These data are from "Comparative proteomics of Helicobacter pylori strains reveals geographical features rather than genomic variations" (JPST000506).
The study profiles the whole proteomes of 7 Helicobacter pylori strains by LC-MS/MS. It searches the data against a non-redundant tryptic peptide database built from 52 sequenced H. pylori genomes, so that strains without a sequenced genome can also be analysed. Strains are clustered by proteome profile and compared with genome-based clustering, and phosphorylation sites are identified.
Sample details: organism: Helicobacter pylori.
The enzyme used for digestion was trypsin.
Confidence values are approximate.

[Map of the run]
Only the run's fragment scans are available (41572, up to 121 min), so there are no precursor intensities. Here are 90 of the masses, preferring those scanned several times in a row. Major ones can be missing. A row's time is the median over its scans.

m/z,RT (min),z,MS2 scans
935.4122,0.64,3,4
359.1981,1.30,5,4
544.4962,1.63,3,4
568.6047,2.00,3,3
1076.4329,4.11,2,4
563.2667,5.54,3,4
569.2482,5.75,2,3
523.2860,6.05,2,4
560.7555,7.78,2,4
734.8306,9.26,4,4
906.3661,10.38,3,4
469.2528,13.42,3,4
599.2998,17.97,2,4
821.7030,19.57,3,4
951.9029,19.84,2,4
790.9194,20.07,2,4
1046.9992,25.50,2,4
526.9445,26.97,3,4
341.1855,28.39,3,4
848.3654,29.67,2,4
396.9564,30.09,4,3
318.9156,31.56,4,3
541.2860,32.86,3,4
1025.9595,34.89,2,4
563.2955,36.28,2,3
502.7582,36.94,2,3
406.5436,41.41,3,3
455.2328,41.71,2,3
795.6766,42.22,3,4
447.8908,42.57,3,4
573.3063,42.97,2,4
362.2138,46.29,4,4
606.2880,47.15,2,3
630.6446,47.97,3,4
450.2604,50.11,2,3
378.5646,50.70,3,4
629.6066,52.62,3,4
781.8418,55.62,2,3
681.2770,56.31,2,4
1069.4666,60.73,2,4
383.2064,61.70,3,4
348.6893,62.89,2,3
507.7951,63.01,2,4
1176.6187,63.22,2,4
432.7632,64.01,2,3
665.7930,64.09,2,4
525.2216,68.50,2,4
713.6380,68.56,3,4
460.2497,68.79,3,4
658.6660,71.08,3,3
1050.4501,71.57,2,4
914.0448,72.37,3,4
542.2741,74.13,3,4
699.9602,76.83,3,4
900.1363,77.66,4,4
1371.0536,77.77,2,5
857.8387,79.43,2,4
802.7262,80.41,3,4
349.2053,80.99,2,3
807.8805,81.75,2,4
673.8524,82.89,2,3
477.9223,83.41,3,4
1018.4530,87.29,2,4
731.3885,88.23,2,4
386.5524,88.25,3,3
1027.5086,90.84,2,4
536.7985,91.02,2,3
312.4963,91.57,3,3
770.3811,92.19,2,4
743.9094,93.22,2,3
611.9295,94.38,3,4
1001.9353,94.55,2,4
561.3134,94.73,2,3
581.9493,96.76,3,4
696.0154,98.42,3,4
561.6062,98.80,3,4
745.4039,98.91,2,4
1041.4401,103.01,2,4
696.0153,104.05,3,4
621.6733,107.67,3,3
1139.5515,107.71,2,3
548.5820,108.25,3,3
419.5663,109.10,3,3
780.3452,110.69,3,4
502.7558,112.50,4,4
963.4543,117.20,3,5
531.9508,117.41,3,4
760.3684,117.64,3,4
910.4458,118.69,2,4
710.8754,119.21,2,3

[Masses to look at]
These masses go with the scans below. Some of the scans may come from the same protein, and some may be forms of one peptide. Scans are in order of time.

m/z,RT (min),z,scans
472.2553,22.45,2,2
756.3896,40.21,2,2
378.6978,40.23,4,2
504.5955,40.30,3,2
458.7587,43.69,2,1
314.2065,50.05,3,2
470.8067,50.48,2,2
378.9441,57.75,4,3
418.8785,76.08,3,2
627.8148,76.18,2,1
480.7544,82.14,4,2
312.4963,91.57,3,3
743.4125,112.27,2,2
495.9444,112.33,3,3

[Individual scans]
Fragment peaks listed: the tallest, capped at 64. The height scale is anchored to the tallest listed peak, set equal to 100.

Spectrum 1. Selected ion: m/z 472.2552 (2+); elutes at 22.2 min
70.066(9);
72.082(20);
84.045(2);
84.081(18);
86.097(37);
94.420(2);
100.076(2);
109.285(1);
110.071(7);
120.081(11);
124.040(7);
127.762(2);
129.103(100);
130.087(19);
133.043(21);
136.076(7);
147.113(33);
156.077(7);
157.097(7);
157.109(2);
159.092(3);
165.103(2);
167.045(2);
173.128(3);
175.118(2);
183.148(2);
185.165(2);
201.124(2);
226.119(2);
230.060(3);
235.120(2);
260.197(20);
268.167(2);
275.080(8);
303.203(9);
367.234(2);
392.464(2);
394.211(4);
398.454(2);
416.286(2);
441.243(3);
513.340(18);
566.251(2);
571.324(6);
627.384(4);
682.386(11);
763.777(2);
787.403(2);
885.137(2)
Fragment matches: Imm-P = 70.066 | Imm-V = 72.082 | Imm-K-17 = 84.081 | Imm-L/I = 86.097 | a(2) = 129.103 | y(1)-17 = 130.087 | Imm-C(cam) = 133.043 | y(1) = 147.113 | b(2) = 157.097 | internal PIG = 268.167 | internal C[Carbamidomethyl]N = 275.080 | y(3) = 303.203 | internal PIGV = 367.234 | y(7)^2 = 394.211 | y(4) = 416.286 | y(5) = 513.340 | y(6) = 627.384
First choice: GVC[Carbamidomethyl]NPIGVK (very high, 99%)

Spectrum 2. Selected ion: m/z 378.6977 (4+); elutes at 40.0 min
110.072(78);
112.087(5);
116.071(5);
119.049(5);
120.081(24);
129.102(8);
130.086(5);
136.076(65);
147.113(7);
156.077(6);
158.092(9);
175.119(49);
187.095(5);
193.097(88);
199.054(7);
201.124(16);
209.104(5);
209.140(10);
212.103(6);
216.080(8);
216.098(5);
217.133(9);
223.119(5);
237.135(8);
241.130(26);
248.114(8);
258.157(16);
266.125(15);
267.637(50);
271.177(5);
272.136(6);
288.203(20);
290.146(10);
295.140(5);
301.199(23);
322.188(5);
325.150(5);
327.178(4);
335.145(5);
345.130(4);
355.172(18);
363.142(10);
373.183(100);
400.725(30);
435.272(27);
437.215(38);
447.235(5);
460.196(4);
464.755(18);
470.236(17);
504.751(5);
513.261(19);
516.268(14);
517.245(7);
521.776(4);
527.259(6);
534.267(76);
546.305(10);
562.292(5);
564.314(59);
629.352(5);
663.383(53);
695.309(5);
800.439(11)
Fragment matches: Imm-H = 110.072 | Imm-R-17 = 112.087 | Imm-F = 120.081 | y(1)-17 = 158.092 | y(1) = 175.119 | b(3)^2 = 187.095 | internal AH = 209.104 | internal HV-28 = 209.140 | internal PN = 212.103 | internal HV = 237.135 | b(2)-17 = 241.130 | b(2) = 258.157 | internal GAH = 266.125 | y(2)-17 = 271.177 | internal RD = 272.136 | y(2) = 288.203 | b(3)-18 = 355.172 | b(3) = 373.183 | y(6)^2 = 400.725 | y(3) = 435.272 | internal AHVE = 437.215 | y(8)^2 = 464.755 | b(4) = 470.236 | y(9)-17^2 = 513.261 | y(9)^2 = 521.776 | y(4)-18 = 546.305 | y(4) = 564.314 | y(5) = 663.383 | b(7)-17 = 695.309 | y(6) = 800.439
First choice: TRDPNGAHVEFLR (very high, 99%)

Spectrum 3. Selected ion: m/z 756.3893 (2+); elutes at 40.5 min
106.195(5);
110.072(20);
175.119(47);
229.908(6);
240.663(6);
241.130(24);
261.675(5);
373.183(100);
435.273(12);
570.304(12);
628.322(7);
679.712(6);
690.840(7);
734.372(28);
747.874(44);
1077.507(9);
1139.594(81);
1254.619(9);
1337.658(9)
The same neutral mass as scan 2, at another charge and at about the same time. Recurring here: scan 2's b(3), y(1) and y(3).
Fragment matches: Imm-H = 110.072 | y(1) = 175.119 | b(2)-17 = 241.130 | b(3) = 373.183 | y(3) = 435.273 | y(10)^2 = 570.304 | parent-17^2 = 747.874 | b(10) = 1077.507 | y(10) = 1139.594 | y(11) = 1254.619 | b(12) = 1337.658
First choice: TRDPNGAHVEFLR (high, 90%)

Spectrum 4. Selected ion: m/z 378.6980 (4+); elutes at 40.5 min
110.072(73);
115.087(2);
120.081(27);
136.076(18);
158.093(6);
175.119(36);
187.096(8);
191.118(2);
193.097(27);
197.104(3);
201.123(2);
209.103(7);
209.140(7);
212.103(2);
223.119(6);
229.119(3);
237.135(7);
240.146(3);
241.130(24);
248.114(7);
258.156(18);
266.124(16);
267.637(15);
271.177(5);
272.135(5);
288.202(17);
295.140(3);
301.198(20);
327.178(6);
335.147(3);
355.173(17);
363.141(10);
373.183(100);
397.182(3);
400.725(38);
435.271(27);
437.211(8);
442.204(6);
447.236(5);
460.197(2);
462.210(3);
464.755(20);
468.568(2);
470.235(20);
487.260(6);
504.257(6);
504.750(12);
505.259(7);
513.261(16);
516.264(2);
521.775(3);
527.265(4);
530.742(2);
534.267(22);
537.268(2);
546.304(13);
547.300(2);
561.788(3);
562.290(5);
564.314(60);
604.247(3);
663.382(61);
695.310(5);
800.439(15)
The same neutral mass as scan 3, at another charge and at about the same time. The peaks in common include scan 3's b(3), y(1) and y(3).
Fragment matches: Imm-H = 110.072 | Imm-F = 120.081 | y(1)-17 = 158.093 | y(1) = 175.119 | b(3)^2 = 187.096 | internal VE-28 = 201.123 | internal AH = 209.103 | internal HV-28 = 209.140 | internal PN = 212.103 | internal VE = 229.119 | internal HV = 237.135 | b(2)-18 = 240.146 | b(2)-17 = 241.130 | b(2) = 258.156 | internal GAH = 266.124 | y(2)-17 = 271.177 | internal RD = 272.135 | y(2) = 288.202 | b(3)-18 = 355.173 | b(3) = 373.183 | y(6)^2 = 400.725 | y(3) = 435.271 | internal AHVE = 437.211 | y(8)^2 = 464.755 | b(4) = 470.235 | y(9)-17^2 = 513.261 | y(9)^2 = 521.775 | b(10)-17^2 = 530.742 | y(4)-18 = 546.304 | y(10)-17^2 = 561.788 | y(4) = 564.314 | y(5) = 663.382 | b(7)-17 = 695.310 | y(6) = 800.439
First choice: TRDPNGAHVEFLR (very high, 99%)

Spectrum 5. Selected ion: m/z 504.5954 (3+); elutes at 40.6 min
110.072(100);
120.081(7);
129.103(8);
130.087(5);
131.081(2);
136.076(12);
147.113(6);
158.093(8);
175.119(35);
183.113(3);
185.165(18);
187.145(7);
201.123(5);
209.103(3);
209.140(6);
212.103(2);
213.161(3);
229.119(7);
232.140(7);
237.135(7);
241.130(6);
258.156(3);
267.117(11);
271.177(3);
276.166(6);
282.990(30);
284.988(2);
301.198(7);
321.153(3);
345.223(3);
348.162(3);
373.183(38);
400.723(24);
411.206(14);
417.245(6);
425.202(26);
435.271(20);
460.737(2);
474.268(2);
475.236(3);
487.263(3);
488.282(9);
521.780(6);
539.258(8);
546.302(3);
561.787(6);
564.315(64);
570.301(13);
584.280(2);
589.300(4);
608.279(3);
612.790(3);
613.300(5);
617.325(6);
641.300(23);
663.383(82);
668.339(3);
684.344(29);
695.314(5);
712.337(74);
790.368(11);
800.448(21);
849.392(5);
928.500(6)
The same neutral mass as scan 3, in a different charge state and at about the same time. The peaks in common include that scan's b(3), y(1), y(3) and y(10)^2.
Fragment matches: Imm-H = 110.072 | Imm-F = 120.081 | y(1)-17 = 158.093 | y(1) = 175.119 | internal VE-28 = 201.123 | internal AH = 209.103 | internal HV-28 = 209.140 | internal PN = 212.103 | internal VE = 229.119 | internal HV = 237.135 | b(2)-17 = 241.130 | b(2) = 258.156 | y(2)-17 = 271.177 | b(6)^2 = 321.153 | b(7)-17^2 = 348.162 | b(3) = 373.183 | y(6)^2 = 400.723 | b(8)^2 = 425.202 | y(3) = 435.271 | y(9)^2 = 521.780 | b(10)^2 = 539.258 | y(4)-18 = 546.302 | y(10)-17^2 = 561.787 | y(4) = 564.315 | y(10)^2 = 570.301 | b(5) = 584.280 | b(11)^2 = 612.790 | b(6) = 641.300 | y(5) = 663.383 | a(7) = 684.344 | b(7)-17 = 695.314 | b(7) = 712.337 | y(6) = 800.448 | b(8) = 849.392 | y(8) = 928.500
First choice: TRDPNGAHVEFLR (very high, 99%)

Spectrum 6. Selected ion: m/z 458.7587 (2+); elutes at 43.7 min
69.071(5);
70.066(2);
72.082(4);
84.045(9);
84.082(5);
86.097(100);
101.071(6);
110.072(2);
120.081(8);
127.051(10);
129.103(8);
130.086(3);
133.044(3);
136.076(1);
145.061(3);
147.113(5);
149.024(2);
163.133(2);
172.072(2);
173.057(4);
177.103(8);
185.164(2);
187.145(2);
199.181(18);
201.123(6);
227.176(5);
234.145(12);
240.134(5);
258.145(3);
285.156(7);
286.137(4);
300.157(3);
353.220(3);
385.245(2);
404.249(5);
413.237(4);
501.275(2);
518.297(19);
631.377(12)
Fragment matches: Imm-K-17 = 84.082 | Imm-L/I = 86.097 | y(1)-18 = 129.103 | y(1)-17 = 130.086 | a(2) = 145.061 | y(1) = 147.113 | internal NG = 172.072 | b(2) = 173.057 | internal II-28 = 199.181 | internal IS = 201.123 | internal II = 227.176 | y(2) = 234.145 | a(3) = 258.145 | internal ING = 285.156 | b(3) = 286.137 | y(4) = 404.249 | y(5)-17 = 501.275 | y(5) = 518.297 | y(6) = 631.377
First choice: GDIINGISK (very high, 99%)

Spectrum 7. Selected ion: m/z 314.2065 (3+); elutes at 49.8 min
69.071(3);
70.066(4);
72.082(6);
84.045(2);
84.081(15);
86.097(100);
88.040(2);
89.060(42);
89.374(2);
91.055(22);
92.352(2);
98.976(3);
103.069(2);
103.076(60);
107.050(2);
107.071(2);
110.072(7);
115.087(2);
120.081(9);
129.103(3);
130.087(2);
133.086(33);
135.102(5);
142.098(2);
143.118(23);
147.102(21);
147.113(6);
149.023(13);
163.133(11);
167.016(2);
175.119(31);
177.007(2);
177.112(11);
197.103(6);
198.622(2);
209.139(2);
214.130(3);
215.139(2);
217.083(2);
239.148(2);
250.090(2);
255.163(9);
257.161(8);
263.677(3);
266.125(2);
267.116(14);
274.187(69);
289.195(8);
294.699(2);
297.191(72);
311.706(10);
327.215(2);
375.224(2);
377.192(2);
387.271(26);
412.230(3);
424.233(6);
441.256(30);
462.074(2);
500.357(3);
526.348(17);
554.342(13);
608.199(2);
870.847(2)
Fragment matches: Imm-V = 72.082 | Imm-L/I = 86.097 | y(1) = 175.119 | b(2)-17 = 197.103 | b(2) = 214.130 | y(2)-17 = 257.161 | y(2) = 274.187 | b(3) = 327.215 | y(3) = 387.271 | b(4)-17 = 424.233 | b(4) = 441.256 | y(4) = 500.357 | a(5) = 526.348 | b(5) = 554.342
First choice: GRLNLIVR (very high, 99%)

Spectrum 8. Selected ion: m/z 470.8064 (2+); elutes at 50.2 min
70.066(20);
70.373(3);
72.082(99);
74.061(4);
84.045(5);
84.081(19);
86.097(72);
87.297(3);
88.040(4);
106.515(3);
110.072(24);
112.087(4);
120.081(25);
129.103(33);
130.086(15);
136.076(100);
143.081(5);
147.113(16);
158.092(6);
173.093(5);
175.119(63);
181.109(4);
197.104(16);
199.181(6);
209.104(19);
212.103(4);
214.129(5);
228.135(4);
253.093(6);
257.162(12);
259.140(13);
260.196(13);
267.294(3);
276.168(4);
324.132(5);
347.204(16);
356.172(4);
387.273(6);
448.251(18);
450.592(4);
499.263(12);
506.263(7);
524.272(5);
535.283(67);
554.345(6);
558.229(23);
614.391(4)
Same neutral mass as scan 7, in a different charge state and at about the same time. Shared peaks include that scan's b(2), b(5), y(1) and y(3).
Fragment matches: Imm-V = 72.082 | Imm-L/I = 86.097 | Imm-R-17 = 112.087 | y(1)-17 = 158.092 | y(1) = 175.119 | b(2)-17 = 197.104 | b(2) = 214.129 | y(2)-17 = 257.162 | y(3) = 387.273 | b(5) = 554.345 | y(5) = 614.391
First choice: GRLNLIVR (high, 85%)
Likely co-fragmented peptide: HAFSDYGVSTATR (3+, m/z 471.22): b(2) = 209.104 | y(2) = 276.168 | y(3) = 347.204 | b(3) = 356.172 | y(4) = 448.251 | y(5) = 535.283 | b(5) = 558.229

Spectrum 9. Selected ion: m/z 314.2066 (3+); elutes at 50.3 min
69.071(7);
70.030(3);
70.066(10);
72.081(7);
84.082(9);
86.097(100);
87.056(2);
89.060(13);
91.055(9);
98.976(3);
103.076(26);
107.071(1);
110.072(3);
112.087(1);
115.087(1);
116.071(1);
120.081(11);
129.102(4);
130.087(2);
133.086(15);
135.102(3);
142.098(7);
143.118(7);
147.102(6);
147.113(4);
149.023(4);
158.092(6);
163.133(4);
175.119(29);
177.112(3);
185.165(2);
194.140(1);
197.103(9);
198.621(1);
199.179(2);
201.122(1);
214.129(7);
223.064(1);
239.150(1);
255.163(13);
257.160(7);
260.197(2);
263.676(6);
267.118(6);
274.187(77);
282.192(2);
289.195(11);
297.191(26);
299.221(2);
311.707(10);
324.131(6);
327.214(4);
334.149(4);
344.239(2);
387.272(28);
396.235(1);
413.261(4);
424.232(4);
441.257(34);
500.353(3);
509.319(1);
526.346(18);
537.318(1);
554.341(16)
Same neutral mass as scan 8, at another charge and at about the same time. Recurring here: scan 8's b(2), b(5), y(1) and y(3).
Fragment matches: Imm-V = 72.081 | Imm-L/I = 86.097 | Imm-N = 87.056 | Imm-R-17 = 112.087 | y(1)-17 = 158.092 | y(1) = 175.119 | y(3)^2 = 194.140 | b(2)-17 = 197.103 | b(2) = 214.129 | y(2)-17 = 257.160 | y(2) = 274.187 | a(3) = 299.221 | b(3) = 327.214 | y(3) = 387.272 | a(4) = 413.261 | b(4)-17 = 424.232 | b(4) = 441.257 | y(4) = 500.353 | a(5) = 526.346 | b(5)-17 = 537.318 | b(5) = 554.341
First choice: GRLNLIVR (very high, 99%)

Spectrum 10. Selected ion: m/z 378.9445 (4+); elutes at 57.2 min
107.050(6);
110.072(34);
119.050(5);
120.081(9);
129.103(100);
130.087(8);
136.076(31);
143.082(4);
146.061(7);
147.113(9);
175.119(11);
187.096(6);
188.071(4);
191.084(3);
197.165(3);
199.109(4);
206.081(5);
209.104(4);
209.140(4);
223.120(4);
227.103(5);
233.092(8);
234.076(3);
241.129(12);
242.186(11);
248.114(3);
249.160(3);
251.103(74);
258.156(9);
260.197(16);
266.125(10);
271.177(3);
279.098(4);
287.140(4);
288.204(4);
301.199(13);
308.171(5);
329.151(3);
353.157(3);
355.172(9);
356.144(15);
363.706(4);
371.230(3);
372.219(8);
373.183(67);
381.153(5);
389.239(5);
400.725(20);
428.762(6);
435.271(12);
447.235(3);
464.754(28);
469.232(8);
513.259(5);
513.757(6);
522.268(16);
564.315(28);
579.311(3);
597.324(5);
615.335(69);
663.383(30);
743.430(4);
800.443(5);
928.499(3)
Against scan 5, the neutral mass is about 0.98 Da heavier. Shared peaks include scan 5's b(3), y(1), y(3), y(4), y(5), y(6), y(6)^2 and y(8). Shifted by that mass, divided by the ion's charge: scan 5's y(9)^2 to 522.268.
Fragment matches: Imm-H = 110.072 | Imm-F = 120.081 | y(1) = 175.119 | b(3)^2 = 187.096 | b(2)-17 = 241.129 | b(2) = 258.156 | internal GAH = 266.125 | y(2)-17 = 271.177 | y(2) = 288.204 | internal AHV = 308.171 | b(3)-18 = 355.172 | b(3) = 373.183 | internal N[Deamidated]GAH = 381.153 | y(6)^2 = 400.725 | y(3) = 435.271 | y(8)^2 = 464.754 | y(9)-18^2 = 513.259 | y(9)-17^2 = 513.757 | y(9)^2 = 522.268 | y(4) = 564.315 | y(5) = 663.383 | y(6) = 800.443 | y(8) = 928.499
First choice: TRDPN[Deamidated]GAHVEFLR (very high, 99%)

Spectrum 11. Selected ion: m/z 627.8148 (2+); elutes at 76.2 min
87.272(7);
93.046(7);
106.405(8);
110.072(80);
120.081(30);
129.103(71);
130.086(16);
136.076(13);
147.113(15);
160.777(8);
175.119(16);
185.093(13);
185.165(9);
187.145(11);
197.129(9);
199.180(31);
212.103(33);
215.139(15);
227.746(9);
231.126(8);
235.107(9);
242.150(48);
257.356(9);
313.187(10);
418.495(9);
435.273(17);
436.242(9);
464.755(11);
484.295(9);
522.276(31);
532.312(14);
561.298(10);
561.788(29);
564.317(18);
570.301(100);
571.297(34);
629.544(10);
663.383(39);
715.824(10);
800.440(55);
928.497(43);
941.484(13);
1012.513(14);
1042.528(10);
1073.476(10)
Against scan 2, this peptide measures about 257.15 Da lighter. Shared peaks include that scan's y(1), y(3), y(4), y(5), y(6) and y(8)^2.
Fragment matches: Imm-H = 110.072 | Imm-F = 120.081 | y(1) = 175.119 | a(2) = 185.093 | internal PN = 212.103 | y(3) = 435.273 | y(7)^2 = 436.242 | y(8)^2 = 464.755 | y(10)-18^2 = 561.298 | y(10)-17^2 = 561.788 | y(4) = 564.317 | y(10)^2 = 570.301 | y(5) = 663.383 | y(6) = 800.440 | y(8) = 928.497
First choice: DPNGAHVEFLR (very high, 99%)

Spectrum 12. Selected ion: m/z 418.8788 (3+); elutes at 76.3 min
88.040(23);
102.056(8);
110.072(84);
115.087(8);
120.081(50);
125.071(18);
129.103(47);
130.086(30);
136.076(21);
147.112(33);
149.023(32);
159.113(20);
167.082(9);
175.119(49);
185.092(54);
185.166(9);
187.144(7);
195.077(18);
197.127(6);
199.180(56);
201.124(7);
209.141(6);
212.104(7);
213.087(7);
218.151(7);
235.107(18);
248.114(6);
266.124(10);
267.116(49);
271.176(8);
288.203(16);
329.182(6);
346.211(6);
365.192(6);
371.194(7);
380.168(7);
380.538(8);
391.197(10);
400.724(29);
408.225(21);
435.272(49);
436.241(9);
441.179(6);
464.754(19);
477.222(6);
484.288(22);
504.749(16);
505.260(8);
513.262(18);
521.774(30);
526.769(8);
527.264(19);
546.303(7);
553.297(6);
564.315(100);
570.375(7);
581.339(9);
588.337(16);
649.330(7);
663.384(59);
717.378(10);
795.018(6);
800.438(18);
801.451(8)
The same neutral mass as scan 11, at another charge and at about the same time. Shared peaks include scan 11's y(1), y(3), y(4), y(5), y(6), y(7)^2 and y(8)^2.
Fragment matches: a(1) = 88.040 | Imm-E = 102.056 | Imm-H = 110.072 | Imm-F = 120.081 | y(1) = 175.119 | a(2) = 185.092 | b(2)-18 = 195.077 | internal PN = 212.104 | b(2) = 213.087 | internal GAH = 266.124 | y(2)-17 = 271.176 | y(2) = 288.203 | internal GAHV = 365.192 | internal NGAH = 380.168 | y(10)^3 = 380.538 | y(6)^2 = 400.724 | y(3) = 435.272 | y(7)^2 = 436.241 | y(8)^2 = 464.754 | internal PNGAH = 477.222 | y(9)-17^2 = 513.262 | y(9)^2 = 521.774 | y(4)-18 = 546.303 | y(4) = 564.315 | y(5) = 663.384 | y(6) = 800.438
First choice: DPNGAHVEFLR (very high, 99%)

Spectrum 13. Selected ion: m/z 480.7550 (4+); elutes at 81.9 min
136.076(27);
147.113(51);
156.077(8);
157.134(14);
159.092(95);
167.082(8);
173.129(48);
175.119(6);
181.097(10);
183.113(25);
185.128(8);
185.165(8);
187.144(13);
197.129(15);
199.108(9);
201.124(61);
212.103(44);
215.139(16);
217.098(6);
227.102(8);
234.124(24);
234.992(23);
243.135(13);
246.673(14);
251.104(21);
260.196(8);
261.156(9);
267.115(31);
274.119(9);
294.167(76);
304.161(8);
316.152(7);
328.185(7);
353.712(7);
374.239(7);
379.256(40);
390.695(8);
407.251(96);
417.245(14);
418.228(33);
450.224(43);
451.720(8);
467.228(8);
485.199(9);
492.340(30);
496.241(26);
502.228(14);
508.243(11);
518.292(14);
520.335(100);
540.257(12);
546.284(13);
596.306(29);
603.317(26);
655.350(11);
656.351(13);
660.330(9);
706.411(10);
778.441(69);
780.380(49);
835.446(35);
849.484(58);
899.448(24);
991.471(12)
Fragment matches: y(1) = 147.113 | Imm-W = 159.092 | b(2) = 294.167 | internal SID = 316.152 | y(6)^2 = 328.185 | b(5)^2 = 353.712 | a(3) = 379.256 | b(3) = 407.251 | y(8)-64^2 = 418.228 | y(8)^2 = 450.224 | a(4) = 492.340 | internal WSID = 502.228 | y(5) = 518.292 | b(4) = 520.335 | y(6) = 655.350 | b(5) = 706.411 | y(8)-64 = 835.446 | y(8) = 899.448
First choice: RHILWSIDPM[Oxidation]HGNTVK (very high, 99%)

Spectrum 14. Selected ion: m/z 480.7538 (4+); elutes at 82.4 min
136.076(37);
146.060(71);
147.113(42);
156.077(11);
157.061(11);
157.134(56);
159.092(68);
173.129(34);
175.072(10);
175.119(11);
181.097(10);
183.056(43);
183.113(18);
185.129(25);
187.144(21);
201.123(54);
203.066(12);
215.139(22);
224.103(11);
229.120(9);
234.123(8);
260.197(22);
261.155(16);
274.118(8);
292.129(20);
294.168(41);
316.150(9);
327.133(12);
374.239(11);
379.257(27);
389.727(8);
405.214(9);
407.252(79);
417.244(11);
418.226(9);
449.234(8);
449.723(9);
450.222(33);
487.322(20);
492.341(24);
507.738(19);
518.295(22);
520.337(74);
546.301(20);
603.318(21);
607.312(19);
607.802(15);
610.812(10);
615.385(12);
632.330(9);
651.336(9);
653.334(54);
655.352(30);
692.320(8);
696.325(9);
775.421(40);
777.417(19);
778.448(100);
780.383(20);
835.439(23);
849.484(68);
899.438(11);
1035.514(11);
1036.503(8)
The same precursor as scan 13. Shared peaks include that scan's b(2), b(3), b(4), y(1), y(5), y(6), y(8) and y(8)^2.
Fragment matches: y(1) = 147.113 | Imm-W = 159.092 | b(2) = 294.168 | internal SID = 316.150 | a(3) = 379.257 | b(3) = 407.252 | y(8)-64^2 = 418.226 | y(8)^2 = 450.222 | a(4) = 492.341 | y(9)^2 = 507.738 | y(5) = 518.295 | b(4) = 520.337 | y(11)^2 = 607.802 | y(6) = 655.352 | y(12)-17^2 = 692.320 | y(8)-64 = 835.439 | y(8) = 899.438
First choice: RHILWSIDPM[Oxidation]HGNTVK (very high, 99%)

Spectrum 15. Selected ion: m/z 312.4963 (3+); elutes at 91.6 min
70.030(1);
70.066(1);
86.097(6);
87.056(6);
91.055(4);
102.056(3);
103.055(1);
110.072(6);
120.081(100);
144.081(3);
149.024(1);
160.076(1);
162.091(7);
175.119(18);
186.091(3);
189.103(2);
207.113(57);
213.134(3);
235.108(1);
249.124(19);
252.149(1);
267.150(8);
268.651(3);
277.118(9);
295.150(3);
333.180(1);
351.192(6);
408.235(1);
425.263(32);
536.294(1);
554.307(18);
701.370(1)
Fragment matches: Imm-L/I = 86.097 | Imm-E = 102.056 | Imm-H = 110.072 | Imm-F = 120.081 | y(1) = 175.119 | a(2) = 207.113 | y(3)^2 = 213.134 | b(2) = 235.108 | internal FE-28 = 249.124 | y(4)-18^2 = 268.651 | internal FE = 277.118 | y(2)-17 = 295.150 | y(5)^2 = 351.192 | y(3)-17 = 408.235 | y(3) = 425.263 | y(4)-18 = 536.294 | y(4) = 554.307 | y(5) = 701.370
First choice: SFFEIHR (very high, 98%)

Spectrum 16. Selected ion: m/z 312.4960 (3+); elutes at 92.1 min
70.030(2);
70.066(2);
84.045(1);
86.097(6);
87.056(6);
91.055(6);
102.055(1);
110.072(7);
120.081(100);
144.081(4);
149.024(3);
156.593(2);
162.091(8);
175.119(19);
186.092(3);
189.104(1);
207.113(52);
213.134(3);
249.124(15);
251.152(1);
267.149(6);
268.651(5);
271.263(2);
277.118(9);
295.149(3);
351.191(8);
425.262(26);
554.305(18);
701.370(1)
Same precursor as scan 15. Shared peaks include scan 15's y(1), y(3), y(3)^2, y(4), y(5) and y(5)^2.
Fragment matches: Imm-E-18 = 84.045 | Imm-L/I = 86.097 | Imm-E = 102.055 | Imm-H = 110.072 | Imm-F = 120.081 | y(2)^2 = 156.593 | y(1) = 175.119 | a(2) = 207.113 | y(3)^2 = 213.134 | internal FE-28 = 249.124 | internal IH = 251.152 | y(4)-18^2 = 268.651 | internal FE = 277.118 | y(2)-17 = 295.149 | y(5)^2 = 351.191 | y(3) = 425.262 | y(4) = 554.305 | y(5) = 701.370
First choice: SFFEIHR (very high, 99%)

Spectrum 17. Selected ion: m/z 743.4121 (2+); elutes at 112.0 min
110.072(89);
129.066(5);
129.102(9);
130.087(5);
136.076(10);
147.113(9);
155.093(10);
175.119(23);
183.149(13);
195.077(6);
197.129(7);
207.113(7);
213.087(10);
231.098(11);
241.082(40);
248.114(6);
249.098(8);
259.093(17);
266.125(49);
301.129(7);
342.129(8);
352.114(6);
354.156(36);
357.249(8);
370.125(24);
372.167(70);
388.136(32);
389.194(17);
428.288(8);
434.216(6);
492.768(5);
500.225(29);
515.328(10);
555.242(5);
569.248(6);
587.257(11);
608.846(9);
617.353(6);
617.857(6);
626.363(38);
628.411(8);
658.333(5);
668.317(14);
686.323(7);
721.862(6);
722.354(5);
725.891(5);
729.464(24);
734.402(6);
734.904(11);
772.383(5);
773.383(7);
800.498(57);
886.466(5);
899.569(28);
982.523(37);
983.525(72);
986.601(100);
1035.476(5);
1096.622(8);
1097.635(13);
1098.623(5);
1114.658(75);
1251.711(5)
Fragment matches: Imm-H = 110.072 | Imm-Y = 136.076 | y(1) = 175.119 | a(2) = 207.113 | internal HQ = 266.125 | internal YH = 301.129 | b(3)-18 = 354.156 | b(3) = 372.167 | b(4) = 500.225 | y(4) = 515.328 | b(5)-18 = 569.248 | b(5) = 587.257 | y(11)-18^2 = 617.353 | y(11)-18^2 M+1 = 617.857 | y(11)^2 = 626.363 | y(5) = 628.411 | a(6) = 658.333 | b(6)-18 = 668.317 | b(6) = 686.323 | y(6) = 729.464 | parent-18^2 = 734.402 | parent-17^2 = 734.904 | y(7) = 800.498 | y(8) = 899.569 | y(9) = 986.601 | y(10)-17 = 1097.635 | y(10) = 1114.658 | y(11) = 1251.711
First choice: AYHQSVATLNLIR (very high, 99%)

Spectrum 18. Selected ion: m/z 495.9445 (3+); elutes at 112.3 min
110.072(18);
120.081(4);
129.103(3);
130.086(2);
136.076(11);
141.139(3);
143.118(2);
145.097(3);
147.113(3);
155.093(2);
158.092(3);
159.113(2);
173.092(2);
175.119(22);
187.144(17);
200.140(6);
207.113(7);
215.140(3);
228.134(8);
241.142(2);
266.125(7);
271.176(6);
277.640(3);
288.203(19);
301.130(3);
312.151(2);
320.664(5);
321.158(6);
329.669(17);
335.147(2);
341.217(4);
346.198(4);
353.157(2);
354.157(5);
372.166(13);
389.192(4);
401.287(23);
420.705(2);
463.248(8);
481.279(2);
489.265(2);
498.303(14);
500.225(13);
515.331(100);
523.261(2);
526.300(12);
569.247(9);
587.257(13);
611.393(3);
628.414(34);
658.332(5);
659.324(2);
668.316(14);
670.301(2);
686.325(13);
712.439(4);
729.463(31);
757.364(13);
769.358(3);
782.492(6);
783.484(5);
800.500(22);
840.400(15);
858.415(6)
Same neutral mass as scan 17, in a different charge state and at about the same time. The peaks in common include that scan's b(4), b(5), b(6), y(1), y(4), y(5), y(6) and y(7).
Fragment matches: Imm-H = 110.072 | Imm-Y = 136.076 | internal AT-28 = 145.097 | y(1)-17 = 158.092 | internal AT = 173.092 | y(1) = 175.119 | internal TL-28 = 187.144 | internal LN-28 = 200.140 | a(2) = 207.113 | internal TL = 215.140 | internal LN = 228.134 | internal HQ = 266.125 | y(2)-17 = 271.176 | y(2) = 288.203 | internal YH = 301.130 | internal HQS-18 = 335.147 | internal LNL = 341.217 | internal HQS = 353.157 | b(3)-18 = 354.157 | b(3) = 372.166 | y(3) = 401.287 | b(8)-18^2 = 420.705 | y(4)-17 = 498.303 | b(4) = 500.225 | y(4) = 515.331 | b(5)-18 = 569.247 | b(5) = 587.257 | y(5)-17 = 611.393 | y(5) = 628.414 | a(6) = 658.332 | b(6)-18 = 668.316 | b(6) = 686.325 | y(6)-17 = 712.439 | y(6) = 729.463 | b(7) = 757.364 | y(7)-18 = 782.492 | y(7) = 800.500 | b(8)-18 = 840.400 | b(8) = 858.415
First choice: AYHQSVATLNLIR (very high, 99%)

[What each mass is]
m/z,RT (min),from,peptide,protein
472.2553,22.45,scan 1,GVC[Carbamidomethyl]NPIGVK,Phospho-2-dehydro-3-deoxyheptonate aldolase (A0A7Z6X8V5)
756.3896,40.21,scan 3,TRDPNGAHVEFLR,Phospho-2-dehydro-3-deoxyheptonate aldolase (A0A7Z6X8V5)
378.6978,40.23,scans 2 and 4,TRDPNGAHVEFLR,Phospho-2-dehydro-3-deoxyheptonate aldolase (A0A7Z6X8V5)
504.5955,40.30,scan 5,TRDPNGAHVEFLR,Phospho-2-dehydro-3-deoxyheptonate aldolase (A0A7Z6X8V5)
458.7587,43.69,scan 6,GDIINGISK,Phospho-2-dehydro-3-deoxyheptonate aldolase (A0A7Z6X8V5)
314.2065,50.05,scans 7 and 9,GRLNLIVR,Phospho-2-dehydro-3-deoxyheptonate aldolase (A0A7Z6X8V5)
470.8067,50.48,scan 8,GRLNLIVR,Phospho-2-dehydro-3-deoxyheptonate aldolase (A0A7Z6X8V5)
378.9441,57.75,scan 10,TRDPN[Deamidated]GAHVEFLR,Phospho-2-dehydro-3-deoxyheptonate aldolase (A0A7Z6X8V5)
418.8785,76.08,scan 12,DPNGAHVEFLR,Phospho-2-dehydro-3-deoxyheptonate aldolase (A0A7Z6X8V5)
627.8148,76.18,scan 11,DPNGAHVEFLR,Phospho-2-dehydro-3-deoxyheptonate aldolase (A0A7Z6X8V5)
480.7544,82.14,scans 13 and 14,RHILWSIDPM[Oxidation]HGNTVK,Phospho-2-dehydro-3-deoxyheptonate aldolase (A0A7Z6X8V5)
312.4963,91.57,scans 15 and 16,SFFEIHR,Phospho-2-dehydro-3-deoxyheptonate aldolase (A0A7Z6X8V5)
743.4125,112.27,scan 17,AYHQSVATLNLIR,Phospho-2-dehydro-3-deoxyheptonate aldolase (A0A7Z6X8V5)
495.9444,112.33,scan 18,AYHQSVATLNLIR,Phospho-2-dehydro-3-deoxyheptonate aldolase (A0A7Z6X8V5)

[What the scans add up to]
- Scans 1, 2, 3, 4, 5, 6, 7, 8, 9, 10, 11, 12, 13, 14, 15, 16, 17 and 18: 8 peptides of Phospho-2-dehydro-3-deoxyheptonate aldolase (DB721_00560, A0A7Z6X8V5). These scans cover residues 135-143, 156-168, 269-290, 314-321, 343-358 and 377-383 of its 449 residues.